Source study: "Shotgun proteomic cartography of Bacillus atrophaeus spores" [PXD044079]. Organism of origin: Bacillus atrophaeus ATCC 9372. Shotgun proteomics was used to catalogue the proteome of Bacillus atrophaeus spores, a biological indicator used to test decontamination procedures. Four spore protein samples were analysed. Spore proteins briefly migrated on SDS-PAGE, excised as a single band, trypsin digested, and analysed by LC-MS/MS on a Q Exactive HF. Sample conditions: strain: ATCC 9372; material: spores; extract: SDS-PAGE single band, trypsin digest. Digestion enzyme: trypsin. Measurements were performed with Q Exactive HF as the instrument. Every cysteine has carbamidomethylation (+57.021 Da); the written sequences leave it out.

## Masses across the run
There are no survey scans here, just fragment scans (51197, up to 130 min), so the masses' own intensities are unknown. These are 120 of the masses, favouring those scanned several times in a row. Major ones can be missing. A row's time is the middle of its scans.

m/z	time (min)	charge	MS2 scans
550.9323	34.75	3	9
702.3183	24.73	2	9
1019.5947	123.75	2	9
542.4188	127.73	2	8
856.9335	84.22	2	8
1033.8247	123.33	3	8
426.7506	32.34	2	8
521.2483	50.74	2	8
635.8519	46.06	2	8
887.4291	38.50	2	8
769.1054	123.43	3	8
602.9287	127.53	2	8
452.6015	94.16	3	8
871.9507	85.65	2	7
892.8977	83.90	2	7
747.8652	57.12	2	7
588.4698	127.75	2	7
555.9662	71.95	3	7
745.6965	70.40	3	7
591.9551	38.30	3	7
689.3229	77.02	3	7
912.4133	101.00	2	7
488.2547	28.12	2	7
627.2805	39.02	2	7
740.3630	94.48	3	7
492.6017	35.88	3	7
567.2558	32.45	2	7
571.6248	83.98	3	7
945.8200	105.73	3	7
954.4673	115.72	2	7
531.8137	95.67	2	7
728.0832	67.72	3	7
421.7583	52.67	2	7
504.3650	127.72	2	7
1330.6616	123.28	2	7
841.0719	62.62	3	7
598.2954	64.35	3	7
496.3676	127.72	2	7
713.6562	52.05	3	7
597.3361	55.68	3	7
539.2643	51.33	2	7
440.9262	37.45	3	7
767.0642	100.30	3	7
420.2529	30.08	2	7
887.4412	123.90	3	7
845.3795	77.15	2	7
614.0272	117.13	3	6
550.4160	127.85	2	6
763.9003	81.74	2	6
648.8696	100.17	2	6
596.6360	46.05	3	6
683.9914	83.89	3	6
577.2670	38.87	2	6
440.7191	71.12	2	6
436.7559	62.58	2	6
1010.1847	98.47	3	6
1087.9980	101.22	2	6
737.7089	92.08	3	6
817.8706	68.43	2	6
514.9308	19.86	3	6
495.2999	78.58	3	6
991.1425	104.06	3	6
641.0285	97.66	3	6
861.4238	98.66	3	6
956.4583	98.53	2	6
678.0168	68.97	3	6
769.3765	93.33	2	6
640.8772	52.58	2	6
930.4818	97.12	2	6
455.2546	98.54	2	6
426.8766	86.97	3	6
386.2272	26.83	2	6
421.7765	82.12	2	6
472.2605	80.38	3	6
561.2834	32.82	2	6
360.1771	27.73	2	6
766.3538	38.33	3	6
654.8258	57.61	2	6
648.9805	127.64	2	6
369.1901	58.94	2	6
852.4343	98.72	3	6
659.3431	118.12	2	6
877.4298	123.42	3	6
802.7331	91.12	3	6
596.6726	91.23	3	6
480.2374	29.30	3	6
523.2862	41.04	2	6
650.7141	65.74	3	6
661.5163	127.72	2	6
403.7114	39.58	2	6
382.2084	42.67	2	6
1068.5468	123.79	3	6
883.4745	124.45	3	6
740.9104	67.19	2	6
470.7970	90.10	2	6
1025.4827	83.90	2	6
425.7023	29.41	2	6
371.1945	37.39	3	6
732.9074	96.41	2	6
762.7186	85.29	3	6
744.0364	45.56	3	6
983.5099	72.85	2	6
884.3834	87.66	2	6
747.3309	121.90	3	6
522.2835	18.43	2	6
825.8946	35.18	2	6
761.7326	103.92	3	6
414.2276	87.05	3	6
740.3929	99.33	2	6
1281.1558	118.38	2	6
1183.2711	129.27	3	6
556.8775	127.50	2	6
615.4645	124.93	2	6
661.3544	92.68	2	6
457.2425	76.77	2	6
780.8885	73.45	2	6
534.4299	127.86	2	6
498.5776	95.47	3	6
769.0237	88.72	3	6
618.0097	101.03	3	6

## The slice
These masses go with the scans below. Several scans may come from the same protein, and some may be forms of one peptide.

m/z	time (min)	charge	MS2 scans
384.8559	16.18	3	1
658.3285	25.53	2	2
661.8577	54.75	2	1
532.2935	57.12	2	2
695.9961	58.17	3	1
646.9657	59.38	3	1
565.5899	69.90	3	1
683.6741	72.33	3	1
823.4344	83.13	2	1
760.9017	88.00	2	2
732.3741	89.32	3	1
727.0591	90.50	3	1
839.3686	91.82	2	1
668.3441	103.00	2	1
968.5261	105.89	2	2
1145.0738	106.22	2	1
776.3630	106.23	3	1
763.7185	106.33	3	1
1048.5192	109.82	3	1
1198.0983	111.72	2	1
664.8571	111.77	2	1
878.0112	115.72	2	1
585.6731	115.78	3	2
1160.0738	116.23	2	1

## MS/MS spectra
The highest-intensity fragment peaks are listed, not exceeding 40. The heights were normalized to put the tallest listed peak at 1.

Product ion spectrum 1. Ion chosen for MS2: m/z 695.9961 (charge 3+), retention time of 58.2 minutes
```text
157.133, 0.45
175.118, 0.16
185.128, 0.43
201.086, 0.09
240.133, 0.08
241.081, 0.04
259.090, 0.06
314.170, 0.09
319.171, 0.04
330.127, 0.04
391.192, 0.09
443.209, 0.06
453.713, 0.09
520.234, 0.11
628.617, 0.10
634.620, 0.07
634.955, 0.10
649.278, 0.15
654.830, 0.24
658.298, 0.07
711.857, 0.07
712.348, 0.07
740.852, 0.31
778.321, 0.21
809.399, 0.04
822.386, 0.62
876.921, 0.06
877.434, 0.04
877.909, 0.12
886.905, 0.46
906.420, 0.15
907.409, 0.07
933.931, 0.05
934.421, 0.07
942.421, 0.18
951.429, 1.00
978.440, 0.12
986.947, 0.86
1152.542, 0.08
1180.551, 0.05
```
Labelled peaks: 157.133 (a2), 175.118 (y1), 185.128 (b2), 201.086 (AE internal), 241.081 (EE-H2O internal), 259.090 (EE internal), 314.170 (b3), 330.127 (AEE internal), 391.192 (y3), 443.209 (b4), 453.713 (y7++), 520.234 (y4), 634.620 (y15+++), 634.955 (y15+++ 13C), 649.278 (y5), 654.830 (b11++), 658.298 (y16+++), 712.348 (y11++), 740.852 (y12++), 778.321 (b7), 822.386 (y13++), 877.909 (y14-H2O++), 886.905 (y14++), 906.420 (y7), 934.421 (b8), 942.421 (y15-H2O++), 951.429 (y15++), 978.440 (y16-NH3++), 986.947 (y16++), 1152.542 (y9), 1180.551 (b10)
Rank 1: LAEEYGDRFVKEEESER (prob. 99%)

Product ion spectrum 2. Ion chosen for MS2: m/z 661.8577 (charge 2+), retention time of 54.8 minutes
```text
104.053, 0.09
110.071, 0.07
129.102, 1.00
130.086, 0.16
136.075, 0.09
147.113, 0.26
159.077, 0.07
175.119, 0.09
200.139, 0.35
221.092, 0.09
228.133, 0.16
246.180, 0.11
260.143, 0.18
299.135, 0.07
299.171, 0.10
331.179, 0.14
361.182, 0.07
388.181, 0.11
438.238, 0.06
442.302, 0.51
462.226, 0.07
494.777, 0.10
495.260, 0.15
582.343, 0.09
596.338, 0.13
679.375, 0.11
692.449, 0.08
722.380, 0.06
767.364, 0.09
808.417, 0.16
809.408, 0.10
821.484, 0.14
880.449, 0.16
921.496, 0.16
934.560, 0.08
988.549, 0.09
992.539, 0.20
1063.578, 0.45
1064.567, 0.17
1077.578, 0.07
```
Labelled peaks: 104.053 (imm(M)), 129.102 (y1-H2O), 130.086 (y1-NH3), 136.075 (imm(Y)), 147.113 (y1), 260.143 (b2), 331.179 (b3), 438.238 (y3), 495.260 (y4), 596.338 (y11++), 679.375 (y6), 808.417 (y7), 921.496 (y8), 992.539 (y9), 1063.578 (y10)
Rank 1: MKAAIEALGYQK (prob. 99%)

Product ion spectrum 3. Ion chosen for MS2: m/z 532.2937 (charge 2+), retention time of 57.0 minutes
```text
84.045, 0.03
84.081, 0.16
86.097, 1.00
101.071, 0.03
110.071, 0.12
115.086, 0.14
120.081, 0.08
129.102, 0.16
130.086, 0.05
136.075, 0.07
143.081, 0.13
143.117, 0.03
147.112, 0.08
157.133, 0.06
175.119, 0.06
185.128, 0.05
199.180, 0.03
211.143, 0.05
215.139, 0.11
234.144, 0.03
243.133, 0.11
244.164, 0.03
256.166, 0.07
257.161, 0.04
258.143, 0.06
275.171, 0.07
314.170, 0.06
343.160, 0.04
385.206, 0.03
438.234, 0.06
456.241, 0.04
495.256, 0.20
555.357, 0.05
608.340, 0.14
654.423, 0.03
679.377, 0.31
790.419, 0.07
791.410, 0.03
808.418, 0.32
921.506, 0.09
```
Relative to scan 2, the neutral mass is about 259.13 Da lighter. Recurring here: that scan's y1, y3, y4, y6, y7 and y8.
Labelled peaks: 84.045 (imm(E-H2O)), 84.081 (imm(K-NH3)), 86.097 (imm(L/I)), 101.071 (imm(Q)), 115.086 (a2), 129.102 (y1-H2O), 130.086 (y1-NH3), 136.075 (imm(Y)), 143.081 (b2), 147.112 (y1), 157.133 (AI-CO internal), 185.128 (AI internal), 215.139 (IE-CO internal), 243.133 (IE internal), 256.166 (b3), 257.161 (y2-H2O), 258.143 (y2-NH3), 275.171 (y2), 314.170 (AIE internal), 385.206 (b4), 438.234 (y3), 456.241 (b5), 495.256 (y4), 608.340 (y5), 679.377 (y6), 808.418 (y7), 921.506 (y8)
Rank 1: AAIEALGYQK (prob. 99%)

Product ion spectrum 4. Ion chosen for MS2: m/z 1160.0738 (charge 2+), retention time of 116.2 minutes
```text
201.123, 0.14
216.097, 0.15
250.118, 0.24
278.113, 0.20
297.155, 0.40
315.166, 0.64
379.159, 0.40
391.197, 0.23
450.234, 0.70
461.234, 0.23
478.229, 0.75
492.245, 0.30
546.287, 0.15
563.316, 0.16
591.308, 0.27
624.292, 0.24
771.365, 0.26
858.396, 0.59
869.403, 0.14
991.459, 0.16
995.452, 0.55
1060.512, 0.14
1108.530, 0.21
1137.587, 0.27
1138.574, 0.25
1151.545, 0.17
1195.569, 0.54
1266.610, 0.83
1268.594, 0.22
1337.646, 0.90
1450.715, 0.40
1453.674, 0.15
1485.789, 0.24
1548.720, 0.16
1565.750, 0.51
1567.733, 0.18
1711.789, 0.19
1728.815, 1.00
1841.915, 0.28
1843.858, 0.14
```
Labelled peaks: 201.123 (b2), 216.097 (TN internal), 250.118 (NY-CO internal), 278.113 (NY internal), 297.155 (b3-H2O), 315.166 (b3), 379.159 (TNY internal), 391.197 (NYI internal), 450.234 (a4), 461.234 (y4), 478.229 (b4), 492.245 (TNYI internal), 563.316 (a5), 591.308 (b5), 624.292 (y5), 771.365 (y6), 858.396 (y7), 869.403 (b7), 995.452 (y8), 1108.530 (y9), 1151.545 (prec-NH3++), 1195.569 (y10), 1266.610 (y11), 1337.646 (y12), 1450.715 (y13), 1548.720 (y14-NH3), 1565.750 (y14), 1711.789 (y15-NH3), 1728.815 (y15), 1841.915 (y16)
Rank 1: VTNYIYDLAASLHSFYNAEK (prob. 99%)

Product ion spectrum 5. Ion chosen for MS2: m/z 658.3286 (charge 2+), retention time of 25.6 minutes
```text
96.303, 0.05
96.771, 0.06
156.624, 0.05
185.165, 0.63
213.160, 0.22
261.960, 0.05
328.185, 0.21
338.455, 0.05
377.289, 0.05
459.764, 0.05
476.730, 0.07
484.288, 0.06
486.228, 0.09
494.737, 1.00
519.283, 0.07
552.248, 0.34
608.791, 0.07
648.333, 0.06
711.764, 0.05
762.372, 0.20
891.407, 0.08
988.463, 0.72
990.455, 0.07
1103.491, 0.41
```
Labelled peaks: 185.165 (a2), 213.160 (b2), 328.185 (b3), 486.228 (y8-NH3++), 494.737 (y8++), 519.283 (y4), 552.248 (y9++), 608.791 (y10++), 648.333 (y5), 762.372 (y6), 891.407 (y7), 988.463 (y8), 1103.491 (y9)
Rank 1: VIDPENEEKSR (prob. 99%)

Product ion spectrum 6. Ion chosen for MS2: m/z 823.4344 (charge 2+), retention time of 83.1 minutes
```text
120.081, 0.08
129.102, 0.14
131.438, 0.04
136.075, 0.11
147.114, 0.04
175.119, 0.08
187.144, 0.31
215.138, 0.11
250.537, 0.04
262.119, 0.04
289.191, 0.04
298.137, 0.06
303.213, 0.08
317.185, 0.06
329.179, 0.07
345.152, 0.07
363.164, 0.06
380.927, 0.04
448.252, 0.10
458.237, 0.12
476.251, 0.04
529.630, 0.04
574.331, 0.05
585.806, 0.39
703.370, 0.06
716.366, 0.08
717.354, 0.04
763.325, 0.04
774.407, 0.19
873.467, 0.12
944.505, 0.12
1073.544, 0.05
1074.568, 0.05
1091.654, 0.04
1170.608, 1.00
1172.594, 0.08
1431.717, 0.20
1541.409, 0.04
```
Labelled peaks: 120.081 (imm(F)), 175.119 (y1), 187.144 (a2), 215.138 (b2), 262.119 (GGF internal), 298.137 (PEA internal), 303.213 (y2), 329.179 (b4), 448.252 (a5), 458.237 (b5-H2O), 476.251 (b5), 574.331 (y5), 585.806 (y11++), 703.370 (y6), 716.366 (y14++), 774.407 (y7), 873.467 (y8), 944.505 (y9), 1073.544 (y10), 1170.608 (y11), 1431.717 (y14)
Rank 1: TIGGFPEAVAEAAEKR (prob. 99%)

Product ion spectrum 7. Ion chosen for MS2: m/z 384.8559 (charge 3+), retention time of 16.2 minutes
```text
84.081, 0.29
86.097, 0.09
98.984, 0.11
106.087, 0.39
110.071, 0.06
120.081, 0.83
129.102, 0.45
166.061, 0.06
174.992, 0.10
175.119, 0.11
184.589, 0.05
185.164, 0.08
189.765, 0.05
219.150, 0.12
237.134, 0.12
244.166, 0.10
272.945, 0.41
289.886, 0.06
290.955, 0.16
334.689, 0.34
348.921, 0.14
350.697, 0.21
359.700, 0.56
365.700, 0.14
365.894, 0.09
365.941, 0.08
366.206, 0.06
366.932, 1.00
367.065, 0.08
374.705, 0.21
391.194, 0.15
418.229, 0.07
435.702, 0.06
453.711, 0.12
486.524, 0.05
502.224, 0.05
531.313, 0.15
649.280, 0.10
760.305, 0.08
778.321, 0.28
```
Compared with scan 1, the neutral mass is about 933.42 Da lighter. The peaks in common include scan 1's y1, y3, y5 and y7++.
Labelled peaks: 84.081 (imm(K-NH3)), 120.081 (imm(F)), 175.119 (y1), 219.150 (a2), 391.194 (y3), 453.711 (y7++), 502.224 (y4-H2O), 649.280 (y5), 760.305 (y6-H2O), 778.321 (y6)
Rank 1: FVKEEESER (prob. 99%)

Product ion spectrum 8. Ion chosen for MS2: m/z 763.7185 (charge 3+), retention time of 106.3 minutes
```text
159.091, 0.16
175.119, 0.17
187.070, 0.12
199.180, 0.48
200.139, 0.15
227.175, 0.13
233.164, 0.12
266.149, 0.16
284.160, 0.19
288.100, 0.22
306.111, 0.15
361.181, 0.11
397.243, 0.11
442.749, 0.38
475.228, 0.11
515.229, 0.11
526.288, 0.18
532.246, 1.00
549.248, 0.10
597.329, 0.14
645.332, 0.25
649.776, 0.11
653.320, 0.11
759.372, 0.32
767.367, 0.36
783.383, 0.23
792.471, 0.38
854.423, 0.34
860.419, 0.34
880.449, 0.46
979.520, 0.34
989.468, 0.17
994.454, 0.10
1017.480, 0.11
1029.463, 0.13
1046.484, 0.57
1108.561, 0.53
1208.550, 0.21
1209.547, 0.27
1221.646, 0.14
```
Labelled peaks: 175.119 (y1), 187.070 (GE internal), 199.180 (a2), 227.175 (b2), 266.149 (PSV-H2O internal), 284.160 (PSV internal), 361.181 (y3), 397.243 (IPSV internal), 475.228 (y4), 526.288 (PSVLE internal), 532.246 (y5), 645.332 (y6), 759.372 (y7), 860.419 (y8), 989.468 (y9), 1029.463 (y10-NH3), 1046.484 (y10), 1209.547 (y11)
Rank 1: LIPSVLEAGEAYGETNIGNGER (prob. 99%)
Probable second peptide in the scan: SSMIEVLNSDYIR (2+), giving 306.111 (b3), 653.320 (y5), 767.367 (y6), 880.449 (y7), 979.520 (y8), 1108.561 (y9), 1221.646 (y10)

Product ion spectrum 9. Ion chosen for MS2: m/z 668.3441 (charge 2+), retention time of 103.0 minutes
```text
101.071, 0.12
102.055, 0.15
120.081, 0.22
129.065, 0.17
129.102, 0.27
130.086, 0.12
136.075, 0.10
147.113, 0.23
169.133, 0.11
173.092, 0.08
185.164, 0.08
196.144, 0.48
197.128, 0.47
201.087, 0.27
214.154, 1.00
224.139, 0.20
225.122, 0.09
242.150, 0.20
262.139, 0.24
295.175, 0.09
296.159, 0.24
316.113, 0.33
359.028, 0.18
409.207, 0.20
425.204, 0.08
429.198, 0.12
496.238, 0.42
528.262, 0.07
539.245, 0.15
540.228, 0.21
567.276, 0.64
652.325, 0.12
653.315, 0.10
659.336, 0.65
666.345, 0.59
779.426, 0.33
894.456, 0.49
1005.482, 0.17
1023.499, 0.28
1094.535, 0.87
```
Labelled peaks: 101.071 (a1), 102.055 (imm(E)), 120.081 (imm(F)), 129.102 (y1-H2O), 130.086 (y1-NH3), 147.113 (y1), 173.092 (AE-CO internal), 201.087 (AE internal), 214.154 (a2), 224.139 (b2-H2O), 225.122 (b2-NH3), 242.150 (b2), 262.139 (y2), 295.175 (b3-H2O), 296.159 (b3-NH3), 316.113 (AED internal), 409.207 (y3), 425.204 (b4-NH3), 429.198 (IAED internal), 496.238 (y4), 539.245 (b5-H2O), 540.228 (b5-NH3), 567.276 (y5), 652.325 (b6-H2O), 653.315 (b6-NH3), 659.336 (prec-H2O++), 666.345 (y6), 779.426 (y7), 894.456 (y8), 1005.482 (y9-H2O), 1023.499 (y9), 1094.535 (y10)
Rank 1: QIAEDIVASFDK (prob. 99%)

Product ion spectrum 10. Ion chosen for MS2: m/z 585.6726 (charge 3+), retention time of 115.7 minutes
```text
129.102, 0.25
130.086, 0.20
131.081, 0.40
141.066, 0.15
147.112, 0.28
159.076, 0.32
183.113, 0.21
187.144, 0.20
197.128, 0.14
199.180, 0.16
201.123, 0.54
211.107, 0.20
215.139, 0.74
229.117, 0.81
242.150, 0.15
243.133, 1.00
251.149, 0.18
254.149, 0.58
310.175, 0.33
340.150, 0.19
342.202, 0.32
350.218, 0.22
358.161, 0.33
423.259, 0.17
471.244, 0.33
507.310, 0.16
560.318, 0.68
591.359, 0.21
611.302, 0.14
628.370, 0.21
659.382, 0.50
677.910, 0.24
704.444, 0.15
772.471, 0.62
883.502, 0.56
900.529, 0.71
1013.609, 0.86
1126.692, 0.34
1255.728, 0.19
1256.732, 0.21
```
Labelled peaks: 129.102 (y1-H2O), 130.086 (y1-NH3), 131.081 (a2), 141.066 (b2-H2O), 147.112 (y1), 159.076 (b2), 187.144 (TL-CO internal), 197.128 (TL-H2O internal), 201.123 (EV-CO internal), 211.107 (EV-H2O internal), 215.139 (TL internal), 229.117 (EV internal), 242.150 (IQ internal), 243.133 (LE internal), 251.149 (HL internal), 254.149 (b3-H2O), 310.175 (y2), 340.150 (EVE-H2O internal), 342.202 (LEV internal), 350.218 (LVH internal), 358.161 (EVE internal), 423.259 (y3), 471.244 (LEVE internal), 507.310 (y8++), 560.318 (y4), 611.302 (b6-H2O), 628.370 (y10++), 659.382 (y5), 677.910 (y11++), 772.471 (y6), 883.502 (y7-NH3), 900.529 (y7), 1013.609 (y8), 1126.692 (y9), 1255.728 (y10), 1256.732 (y10 13C)
Rank 1: GTLEVEIIQLVHLYK (prob. 99%)

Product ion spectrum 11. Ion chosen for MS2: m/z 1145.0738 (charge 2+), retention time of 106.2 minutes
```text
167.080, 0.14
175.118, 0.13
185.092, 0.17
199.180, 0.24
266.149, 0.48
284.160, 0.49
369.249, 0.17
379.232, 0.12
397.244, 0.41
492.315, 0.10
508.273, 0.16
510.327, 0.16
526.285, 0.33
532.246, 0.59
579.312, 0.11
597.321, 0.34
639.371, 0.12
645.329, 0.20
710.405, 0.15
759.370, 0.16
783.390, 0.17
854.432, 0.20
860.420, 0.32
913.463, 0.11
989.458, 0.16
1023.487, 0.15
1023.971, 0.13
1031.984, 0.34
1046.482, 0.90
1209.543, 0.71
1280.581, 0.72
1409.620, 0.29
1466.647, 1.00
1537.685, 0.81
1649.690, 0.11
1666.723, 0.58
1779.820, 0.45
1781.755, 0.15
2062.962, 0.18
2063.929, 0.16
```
The same neutral mass as scan 8, at another charge and at about the same time. The peaks in common include scan 8's y1, y5, y6, y7, y8, y9, y10 and y11.
Labelled peaks: 167.080 (PS-H2O internal), 175.118 (y1), 185.092 (PS internal), 199.180 (a2), 266.149 (PSV-H2O internal), 284.160 (PSV internal), 397.244 (IPSV internal), 492.315 (b5-H2O), 510.327 (b5), 526.285 (PSVLE internal), 532.246 (y5), 597.321 (PSVLEA internal), 645.329 (y6), 759.370 (y7), 860.420 (y8), 989.458 (y9), 1031.984 (y20++), 1046.482 (y10), 1209.543 (y11), 1280.581 (y12), 1409.620 (y13), 1466.647 (y14), 1537.685 (y15), 1649.690 (y16-NH3), 1666.723 (y16), 1779.820 (y17), 2062.962 (y20)
Rank 1: LIPSVLEAGEAYGETNIGNGER (prob. 99%)

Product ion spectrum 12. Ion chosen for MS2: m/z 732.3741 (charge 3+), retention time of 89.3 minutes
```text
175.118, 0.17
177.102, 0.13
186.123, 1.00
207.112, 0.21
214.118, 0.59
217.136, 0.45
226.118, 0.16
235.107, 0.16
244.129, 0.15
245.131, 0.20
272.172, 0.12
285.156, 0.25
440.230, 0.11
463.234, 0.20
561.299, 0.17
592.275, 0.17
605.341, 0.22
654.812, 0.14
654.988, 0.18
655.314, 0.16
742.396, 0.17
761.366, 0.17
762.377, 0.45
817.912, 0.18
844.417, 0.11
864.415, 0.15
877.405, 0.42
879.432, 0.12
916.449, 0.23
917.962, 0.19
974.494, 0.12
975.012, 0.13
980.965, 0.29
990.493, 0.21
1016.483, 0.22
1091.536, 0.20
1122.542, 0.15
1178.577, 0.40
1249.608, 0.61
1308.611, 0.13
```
Labelled peaks: 175.118 (y1), 177.102 (a2), 272.172 (y2), 440.230 (y7++), 561.299 (b5), 605.341 (y5), 654.812 (y11++), 655.314 (y11++ 13C), 742.396 (y6), 761.366 (y13++), 817.912 (y14++), 1122.542 (y10), 1308.611 (y11)
Rank 1: GFDKLINVWGADHHGYIPR (prob. 99%)
Probable second peptide in the scan: NVASTLDGLEGQMK (2+), giving 214.118 (b2), 285.156 (b3), 463.234 (y4), 592.275 (y5), 762.377 (y7), 877.405 (y8), 990.493 (y9), 1091.536 (y10), 1249.608 (y12)

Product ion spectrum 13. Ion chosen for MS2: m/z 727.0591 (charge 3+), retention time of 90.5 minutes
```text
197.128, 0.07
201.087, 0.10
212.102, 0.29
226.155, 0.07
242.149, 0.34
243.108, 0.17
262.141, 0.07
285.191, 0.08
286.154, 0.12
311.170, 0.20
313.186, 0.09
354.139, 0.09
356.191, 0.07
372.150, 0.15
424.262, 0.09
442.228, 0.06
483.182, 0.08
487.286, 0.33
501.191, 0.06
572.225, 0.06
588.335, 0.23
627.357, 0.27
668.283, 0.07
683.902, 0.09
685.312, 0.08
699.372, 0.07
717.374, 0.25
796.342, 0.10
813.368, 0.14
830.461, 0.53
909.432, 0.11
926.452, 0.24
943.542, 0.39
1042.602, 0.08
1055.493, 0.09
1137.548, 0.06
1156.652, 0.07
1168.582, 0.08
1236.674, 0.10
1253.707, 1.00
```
Labelled peaks: 201.087 (AE internal), 212.102 (PN internal), 226.155 (PK internal), 242.149 (b3), 243.108 (NQ internal), 262.141 (y2), 285.191 (a4), 286.154 (y5-NH3++), 311.170 (PNV internal), 313.186 (b4), 354.139 (ENQ-H2O internal), 356.191 (NQI internal), 372.150 (ENQ internal), 442.228 (b5), 487.286 (y4), 501.191 (EENQ internal), 588.335 (y5), 627.357 (y11++), 668.283 (b7-NH3), 683.902 (y12++), 685.312 (b7), 699.372 (y6-H2O), 717.374 (y6), 796.342 (b8-NH3), 813.368 (b8), 830.461 (y7), 909.432 (b9-NH3), 926.452 (b9), 943.542 (y8), 1042.602 (y9), 1137.548 (b11), 1156.652 (y10), 1236.674 (y11-NH3), 1253.707 (y11)
Rank 1: AGLAEENQIPNVILETPKDK (prob. 99%)

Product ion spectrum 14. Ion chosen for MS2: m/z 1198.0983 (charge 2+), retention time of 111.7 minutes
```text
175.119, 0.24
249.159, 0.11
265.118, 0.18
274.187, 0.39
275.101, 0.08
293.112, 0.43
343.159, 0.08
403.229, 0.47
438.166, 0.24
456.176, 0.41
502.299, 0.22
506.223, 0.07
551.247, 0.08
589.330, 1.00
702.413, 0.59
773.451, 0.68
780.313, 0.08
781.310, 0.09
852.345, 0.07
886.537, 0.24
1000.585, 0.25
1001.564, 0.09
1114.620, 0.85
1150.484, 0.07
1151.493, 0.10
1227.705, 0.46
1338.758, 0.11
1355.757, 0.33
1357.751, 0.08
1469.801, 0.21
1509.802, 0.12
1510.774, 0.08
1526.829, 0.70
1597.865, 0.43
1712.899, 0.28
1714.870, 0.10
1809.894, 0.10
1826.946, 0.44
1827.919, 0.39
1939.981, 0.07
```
Labelled peaks: 175.119 (y1), 265.118 (a2), 274.187 (y2), 275.101 (b2-H2O), 293.112 (b2), 343.159 (IND internal), 403.229 (y3), 438.166 (b3-H2O), 456.176 (b3), 502.299 (y4), 506.223 (YIND internal), 551.247 (b4-H2O), 589.330 (y5), 702.413 (y6), 773.451 (y7), 780.313 (b6-H2O), 781.310 (b6-NH3), 852.345 (b7-NH3), 886.537 (y8), 1000.585 (y9), 1114.620 (y10), 1150.484 (b10-H2O), 1151.493 (b10-H2O 13C), 1227.705 (y11), 1355.757 (y12), 1469.801 (y13), 1509.802 (y14-NH3), 1526.829 (y14), 1597.865 (y15), 1712.899 (y16), 1809.894 (y17-NH3), 1826.946 (y17)
Rank 1: EYYINDAGNQINNLALSVEVR (prob. 99%)

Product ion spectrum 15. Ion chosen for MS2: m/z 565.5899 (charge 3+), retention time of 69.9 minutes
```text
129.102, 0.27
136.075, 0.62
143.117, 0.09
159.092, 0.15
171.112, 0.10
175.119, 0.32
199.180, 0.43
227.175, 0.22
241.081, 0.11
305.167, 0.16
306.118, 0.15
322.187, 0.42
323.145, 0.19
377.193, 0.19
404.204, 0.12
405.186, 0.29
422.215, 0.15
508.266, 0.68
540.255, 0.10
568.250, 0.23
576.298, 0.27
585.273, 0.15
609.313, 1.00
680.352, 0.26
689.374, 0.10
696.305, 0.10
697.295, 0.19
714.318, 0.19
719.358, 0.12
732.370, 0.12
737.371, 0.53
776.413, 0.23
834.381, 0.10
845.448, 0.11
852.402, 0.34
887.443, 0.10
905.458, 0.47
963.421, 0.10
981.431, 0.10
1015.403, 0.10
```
Labelled peaks: 136.075 (imm(Y)), 159.092 (imm(W)), 175.119 (y1), 306.118 (b3-NH3), 322.187 (y2), 323.145 (b3), 404.204 (b4-H2O), 405.186 (b4-NH3), 422.215 (b4), 508.266 (y3), 568.250 (b5-NH3), 585.273 (b5), 609.313 (y4), 680.352 (y5), 696.305 (b6-H2O), 697.295 (b6-NH3), 714.318 (b6), 719.358 (y6-H2O), 737.371 (y6), 834.381 (y7-H2O), 852.402 (y7), 963.421 (y8-H2O), 981.431 (y8), 1015.403 (b9)
Rank 1: QGHVYEEDGATWFR (prob. 99%)

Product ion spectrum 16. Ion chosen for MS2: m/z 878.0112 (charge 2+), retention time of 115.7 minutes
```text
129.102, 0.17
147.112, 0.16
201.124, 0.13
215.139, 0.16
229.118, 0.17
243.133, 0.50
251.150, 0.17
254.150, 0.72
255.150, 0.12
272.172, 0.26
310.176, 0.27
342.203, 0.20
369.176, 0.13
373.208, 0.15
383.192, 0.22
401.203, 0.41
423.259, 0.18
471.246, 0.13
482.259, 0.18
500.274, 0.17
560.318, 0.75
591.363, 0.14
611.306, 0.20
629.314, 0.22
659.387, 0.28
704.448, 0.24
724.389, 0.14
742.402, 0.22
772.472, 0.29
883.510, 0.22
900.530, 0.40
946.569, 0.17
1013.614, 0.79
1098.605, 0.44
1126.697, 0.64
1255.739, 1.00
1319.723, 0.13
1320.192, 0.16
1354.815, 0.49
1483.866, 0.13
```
The same neutral mass as scan 10, in a different charge state and at about the same time. Shared peaks include scan 10's y3, y4, y5, y6, y7, y8, y9 and y10.
Labelled peaks: 129.102 (y1-H2O), 147.112 (y1), 201.124 (EV-CO internal), 215.139 (TL internal), 229.118 (EV internal), 243.133 (LE internal), 251.150 (HL internal), 254.150 (b3-H2O), 310.176 (y2), 342.203 (LEV internal), 373.208 (a4), 383.192 (b4-H2O), 401.203 (b4), 423.259 (y3), 471.246 (LEVE internal), 482.259 (b5-H2O), 500.274 (b5), 560.318 (y4), 611.306 (b6-H2O), 629.314 (b6), 659.387 (y5), 724.389 (b7-H2O), 742.402 (b7), 772.472 (y6), 883.510 (y7-NH3), 900.530 (y7), 1013.614 (y8), 1126.697 (y9), 1255.739 (y10), 1354.815 (y11)
Rank 1: GTLEVEIIQLVHLYK (prob. 90%)

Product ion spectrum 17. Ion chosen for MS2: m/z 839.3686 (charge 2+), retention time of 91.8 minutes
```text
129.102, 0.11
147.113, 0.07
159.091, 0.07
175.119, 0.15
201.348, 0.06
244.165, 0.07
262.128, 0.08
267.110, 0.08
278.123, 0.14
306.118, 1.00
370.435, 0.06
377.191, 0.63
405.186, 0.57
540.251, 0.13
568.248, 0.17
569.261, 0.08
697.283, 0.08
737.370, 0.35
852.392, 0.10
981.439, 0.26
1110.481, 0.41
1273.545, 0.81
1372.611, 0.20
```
Against scan 15, the neutral mass is about 17.03 Da lighter. Recurring here: that scan's y1, y6, y7 and y8. Shifted by that mass: that scan's b3 to 306.118, b4 to 405.186, b5 to 568.248.
Labelled peaks: 159.091 (imm(W)), 175.119 (y1), 278.123 (a3), 306.118 (b3), 377.191 (a4), 405.186 (b4), 540.251 (a5), 568.248 (b5), 737.370 (y6), 852.392 (y7), 981.439 (y8), 1110.481 (y9), 1273.545 (y10), 1372.611 (y11)
Rank 1: (pyro)-QGHVYEEDGATWFR (prob. 99%)

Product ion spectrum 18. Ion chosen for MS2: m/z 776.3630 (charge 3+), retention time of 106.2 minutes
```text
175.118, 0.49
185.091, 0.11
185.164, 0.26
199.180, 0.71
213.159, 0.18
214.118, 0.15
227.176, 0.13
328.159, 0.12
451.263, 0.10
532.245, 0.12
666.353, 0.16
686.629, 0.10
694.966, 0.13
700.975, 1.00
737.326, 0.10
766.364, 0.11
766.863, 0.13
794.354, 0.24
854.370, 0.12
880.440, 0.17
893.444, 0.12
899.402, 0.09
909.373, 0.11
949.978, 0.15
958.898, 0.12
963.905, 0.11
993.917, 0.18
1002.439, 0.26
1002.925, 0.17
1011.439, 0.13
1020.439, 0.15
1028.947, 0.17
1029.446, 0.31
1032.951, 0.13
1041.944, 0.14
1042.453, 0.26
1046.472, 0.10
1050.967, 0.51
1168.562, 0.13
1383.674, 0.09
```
Labelled peaks: 175.118 (y1), 185.091 (PS internal), 185.164 (VL-CO internal), 199.180 (a2), 213.159 (VL internal), 227.176 (b2), 532.245 (y5), 700.975 (y20+++), 909.373 (y17++), 993.917 (y19-NH3++), 1002.439 (y19++), 1029.446 (y10-NH3), 1041.944 (y20-H2O++), 1042.453 (y20-NH3++), 1046.472 (y10), 1050.967 (y20++)
Rank 1: LIPSVLEAGEAYGETNIGNGER and a calcium ion in place of two protons (+37.947 Da), position not fixed by the fragments (prob. 40%)

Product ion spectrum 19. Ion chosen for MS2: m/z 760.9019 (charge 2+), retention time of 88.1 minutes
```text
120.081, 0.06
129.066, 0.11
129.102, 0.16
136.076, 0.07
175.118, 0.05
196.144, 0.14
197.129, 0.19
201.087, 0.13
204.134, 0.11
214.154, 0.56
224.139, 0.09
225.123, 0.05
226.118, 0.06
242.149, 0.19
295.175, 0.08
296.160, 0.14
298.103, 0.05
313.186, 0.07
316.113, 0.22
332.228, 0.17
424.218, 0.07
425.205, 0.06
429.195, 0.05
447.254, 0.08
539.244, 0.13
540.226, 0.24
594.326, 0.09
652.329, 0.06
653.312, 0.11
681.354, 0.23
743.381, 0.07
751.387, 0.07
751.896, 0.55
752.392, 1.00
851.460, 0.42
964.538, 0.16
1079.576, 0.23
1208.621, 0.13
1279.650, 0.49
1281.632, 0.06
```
Against scan 9, the neutral mass is about 185.12 Da heavier. Recurring here: scan 9's b2. Moved by the same mass: that scan's y1 to 332.228 (y3 here), y2 to 447.254 (y4 here), y3 to 594.326 (y5 here), y4 to 681.354 (y6 here), y5 to 752.392 (y7 here).
Labelled peaks: 120.081 (imm(F)), 129.102 (y1-H2O), 201.087 (AE internal), 204.134 (y2), 214.154 (a2), 224.139 (b2-H2O), 225.123 (b2-NH3), 242.149 (b2), 295.175 (b3-H2O), 296.160 (b3-NH3), 298.103 (AED-H2O internal), 313.186 (b3), 316.113 (AED internal), 332.228 (y3), 424.218 (b4-H2O), 425.205 (b4-NH3), 429.195 (IAED internal), 447.254 (y4), 539.244 (b5-H2O), 540.226 (b5-NH3), 594.326 (y5), 652.329 (b6-H2O), 653.312 (b6-NH3), 681.354 (y6), 751.896 (prec-H2O++), 752.392 (y7), 851.460 (y8), 964.538 (y9), 1079.576 (y10), 1208.621 (y11), 1279.650 (y12)
Rank 1: QIAEDIVASFDKGK (prob. 99%)

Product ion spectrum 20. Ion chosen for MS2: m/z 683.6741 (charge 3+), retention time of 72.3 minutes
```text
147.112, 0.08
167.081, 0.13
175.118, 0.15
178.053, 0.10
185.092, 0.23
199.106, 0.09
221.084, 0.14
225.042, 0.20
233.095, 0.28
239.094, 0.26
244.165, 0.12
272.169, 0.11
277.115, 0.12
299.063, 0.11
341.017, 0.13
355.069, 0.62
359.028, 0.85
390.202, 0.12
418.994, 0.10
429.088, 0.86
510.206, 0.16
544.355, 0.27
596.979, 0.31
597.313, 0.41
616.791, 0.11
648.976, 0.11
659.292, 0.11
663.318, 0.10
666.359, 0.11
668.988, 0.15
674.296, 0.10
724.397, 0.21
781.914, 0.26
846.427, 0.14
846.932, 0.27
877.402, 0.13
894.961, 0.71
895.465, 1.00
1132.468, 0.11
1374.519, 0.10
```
Labelled peaks: 175.118 (y1), 233.095 (a2), 544.355 (y5), 596.979 (y16+++), 597.313 (y16+++ 13C), 724.397 (y13++), 781.914 (y14++), 846.427 (y15++), 846.932 (y15++ 13C), 894.961 (y16++), 895.465 (y16++ 13C)
Rank 1: EMPEDGYRGEDIIAIGKR (prob. 90%)

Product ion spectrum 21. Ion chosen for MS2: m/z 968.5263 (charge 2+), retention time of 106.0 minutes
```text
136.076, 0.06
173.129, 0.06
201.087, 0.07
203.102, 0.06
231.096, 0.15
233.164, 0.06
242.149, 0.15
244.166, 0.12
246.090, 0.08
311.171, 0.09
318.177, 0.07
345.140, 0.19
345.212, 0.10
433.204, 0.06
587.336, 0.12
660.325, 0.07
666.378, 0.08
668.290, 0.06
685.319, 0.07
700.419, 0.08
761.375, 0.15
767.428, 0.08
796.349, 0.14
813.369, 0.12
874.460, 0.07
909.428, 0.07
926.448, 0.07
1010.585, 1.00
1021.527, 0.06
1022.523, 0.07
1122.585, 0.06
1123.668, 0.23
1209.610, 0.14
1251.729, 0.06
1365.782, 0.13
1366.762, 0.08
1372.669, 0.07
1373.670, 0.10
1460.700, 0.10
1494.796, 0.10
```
Compared with scan 13, the neutral mass is about 243.12 Da lighter. Recurring here: that scan's b3, b7, b8 and b9. Moved by the same mass: that scan's y4 to 244.166 (y2 here), y5 to 345.212 (y3 here), y7 to 587.336 (y5 here), y8 to 700.419 (y6 here), y11 to 1010.585 (y9 here).
Labelled peaks: 201.087 (AE internal), 203.102 (ET-CO internal), 231.096 (ET internal), 242.149 (b3), 244.166 (y2), 311.171 (PNV internal), 345.212 (y3), 587.336 (y5), 666.378 (PNVILE internal), 668.290 (b7-NH3), 685.319 (b7), 700.419 (y6), 796.349 (b8-NH3), 813.369 (b8), 909.428 (b9-NH3), 926.448 (b9), 1010.585 (y9), 1123.668 (y10), 1251.729 (y11), 1365.782 (y12), 1494.796 (y13)
Rank 1: AGLAEENQIPNVILETPK (prob. 99%)

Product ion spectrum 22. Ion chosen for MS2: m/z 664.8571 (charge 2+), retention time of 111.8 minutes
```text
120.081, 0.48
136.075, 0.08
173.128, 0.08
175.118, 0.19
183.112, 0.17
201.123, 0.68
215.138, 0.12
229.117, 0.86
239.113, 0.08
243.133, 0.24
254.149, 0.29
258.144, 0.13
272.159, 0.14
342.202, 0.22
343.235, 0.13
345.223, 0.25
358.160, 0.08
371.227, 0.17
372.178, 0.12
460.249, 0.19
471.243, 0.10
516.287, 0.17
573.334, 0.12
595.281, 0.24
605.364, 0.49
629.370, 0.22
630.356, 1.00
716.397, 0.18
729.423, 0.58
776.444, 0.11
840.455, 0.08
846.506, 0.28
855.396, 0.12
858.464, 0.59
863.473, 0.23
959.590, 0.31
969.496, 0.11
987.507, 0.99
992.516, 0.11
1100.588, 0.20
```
Labelled peaks: 175.118 (y1), 201.123 (a2), 215.138 (IE-CO internal), 229.117 (b2), 243.133 (IE internal), 342.202 (b3), 345.223 (y3), 358.160 (EEV internal), 372.178 (IEE internal), 460.249 (y4), 471.243 (b4), 573.334 (y5), 630.356 (y6), 729.423 (y7), 840.455 (y8-H2O), 858.464 (y8), 969.496 (y9-H2O), 987.507 (y9), 1100.588 (y10)
Rank 1: DLIEEVGLDAVR (prob. 99%)
Probable second peptide in the scan: THNLEPYFESFINNLR (3+), giving 239.113 (b2), 516.287 (y4), 595.281 (b5), 629.370 (y5), 776.444 (y6), 855.396 (b7), 863.473 (y7), 992.516 (y8)

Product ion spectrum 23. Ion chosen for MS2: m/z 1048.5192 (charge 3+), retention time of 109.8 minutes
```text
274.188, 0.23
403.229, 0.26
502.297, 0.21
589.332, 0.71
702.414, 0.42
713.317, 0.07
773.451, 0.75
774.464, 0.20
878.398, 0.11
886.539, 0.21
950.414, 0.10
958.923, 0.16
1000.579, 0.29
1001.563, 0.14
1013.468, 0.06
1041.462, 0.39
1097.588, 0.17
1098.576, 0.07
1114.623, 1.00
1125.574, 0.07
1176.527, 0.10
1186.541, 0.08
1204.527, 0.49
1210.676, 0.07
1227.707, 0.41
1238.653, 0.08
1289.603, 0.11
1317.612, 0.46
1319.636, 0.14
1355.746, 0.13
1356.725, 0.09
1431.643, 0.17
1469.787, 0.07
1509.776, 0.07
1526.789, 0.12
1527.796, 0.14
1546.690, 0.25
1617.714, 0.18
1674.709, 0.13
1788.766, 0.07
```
Relative to scan 14, this peptide measures about 748.35 Da heavier. Shared peaks include scan 14's y6, y7, y8, y9, y10, y11, y12 and y13. Moved by the same mass: scan 14's b2 to 1041.462 (b9 here), b3 to 1204.527 (b10 here).
Labelled peaks: 274.188 (y2), 403.229 (y3), 502.297 (y4), 589.332 (y5), 702.414 (y6), 773.451 (y7), 878.398 (b8), 886.539 (y8), 950.414 (b17-NH3++), 958.923 (b17++), 1000.579 (y9), 1013.468 (a9), 1041.462 (b9), 1097.588 (y10-NH3), 1114.623 (y10), 1176.527 (a10), 1204.527 (b10), 1210.676 (y11-NH3), 1227.707 (y11), 1317.612 (b11), 1355.746 (y12), 1431.643 (b12), 1469.787 (y13), 1546.690 (b13), 1617.714 (b14), 1788.766 (b16)
Rank 1: AGYDVSREYYINDAGNQINNLALSVEVR (prob. 99%)

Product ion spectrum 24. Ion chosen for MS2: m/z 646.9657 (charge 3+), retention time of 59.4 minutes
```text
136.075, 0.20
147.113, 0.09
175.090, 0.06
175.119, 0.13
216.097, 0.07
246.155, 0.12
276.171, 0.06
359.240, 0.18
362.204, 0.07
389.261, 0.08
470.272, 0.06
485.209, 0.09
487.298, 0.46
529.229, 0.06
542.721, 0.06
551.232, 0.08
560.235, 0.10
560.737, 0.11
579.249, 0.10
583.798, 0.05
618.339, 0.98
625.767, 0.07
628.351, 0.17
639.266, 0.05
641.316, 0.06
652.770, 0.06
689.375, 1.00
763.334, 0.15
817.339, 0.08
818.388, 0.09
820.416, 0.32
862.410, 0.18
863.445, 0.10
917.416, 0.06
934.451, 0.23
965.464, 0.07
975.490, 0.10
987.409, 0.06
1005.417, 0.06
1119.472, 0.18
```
Labelled peaks: 136.075 (imm(Y)), 175.119 (y1), 216.097 (TN internal), 246.155 (y2), 359.240 (y3), 470.272 (y4-NH3), 487.298 (y4), 551.232 (b10-H2O++), 560.235 (b10++), 560.737 (b10++ 13C), 618.339 (y5), 652.770 (b12-NH3++), 689.375 (y6), 817.339 (b7), 820.416 (y7), 934.451 (y8), 987.409 (b9-H2O), 1005.417 (b9), 1119.472 (b10)
Rank 1: DKTHGDYSTNMAMQLAR (prob. 99%)

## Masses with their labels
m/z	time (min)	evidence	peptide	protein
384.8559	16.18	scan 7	FVKEEESER	argS
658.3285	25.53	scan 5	VIDPENEEKSR	argS
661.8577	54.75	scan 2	MKAAIEALGYQK	argS
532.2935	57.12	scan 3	AAIEALGYQK	argS
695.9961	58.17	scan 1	LAEEYGDRFVKEEESER	argS
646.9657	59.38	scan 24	DKTHGDYSTNMAMQLAR	argS
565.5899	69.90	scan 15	QGHVYEEDGATWFR	argS
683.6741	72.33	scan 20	EMPEDGYRGEDIIAIGKR	argS
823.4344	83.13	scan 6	TIGGFPEAVAEAAEKR	argS
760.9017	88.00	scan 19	QIAEDIVASFDKGK	argS
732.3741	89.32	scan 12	GFDKLINVWGADHHGYIPR	argS
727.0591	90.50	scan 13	AGLAEENQIPNVILETPKDK	argS
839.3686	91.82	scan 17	(pyro)-QGHVYEEDGATWFR	argS
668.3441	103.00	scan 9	QIAEDIVASFDK	argS
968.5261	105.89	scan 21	AGLAEENQIPNVILETPK	argS
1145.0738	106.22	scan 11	LIPSVLEAGEAYGETNIGNGER	argS
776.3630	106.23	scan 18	LIPSVLEAGEAYGETNIGNGER, carrying a calcium ion in place of two protons (+37.947 Da) at an undetermined site (only a guess)	argS, if the peptide is right
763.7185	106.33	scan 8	LIPSVLEAGEAYGETNIGNGER	argS
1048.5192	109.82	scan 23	AGYDVSREYYINDAGNQINNLALSVEVR	argS
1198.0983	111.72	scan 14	EYYINDAGNQINNLALSVEVR	argS
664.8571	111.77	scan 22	DLIEEVGLDAVR	argS
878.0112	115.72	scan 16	GTLEVEIIQLVHLYK	argS
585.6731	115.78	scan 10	GTLEVEIIQLVHLYK	argS
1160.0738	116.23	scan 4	VTNYIYDLAASLHSFYNAEK	argS

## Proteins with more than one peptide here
- Scans 1, 2, 3, 4, 5, 6, 7, 8, 9, 10, 11, 12, 13, 14, 15, 16, 17, 19, 20, 21, 22, 23 and 24: 20 peptides of Arginine--tRNA ligase (argS, A0ABN3ZG68). These scans cover residues 22-56, 64-77, 103-124, 159-186, 196-230, 282-295, 331-376, 395-406, 478-493 and 498-528 of its 556 residues. Scan 18 may belong here too.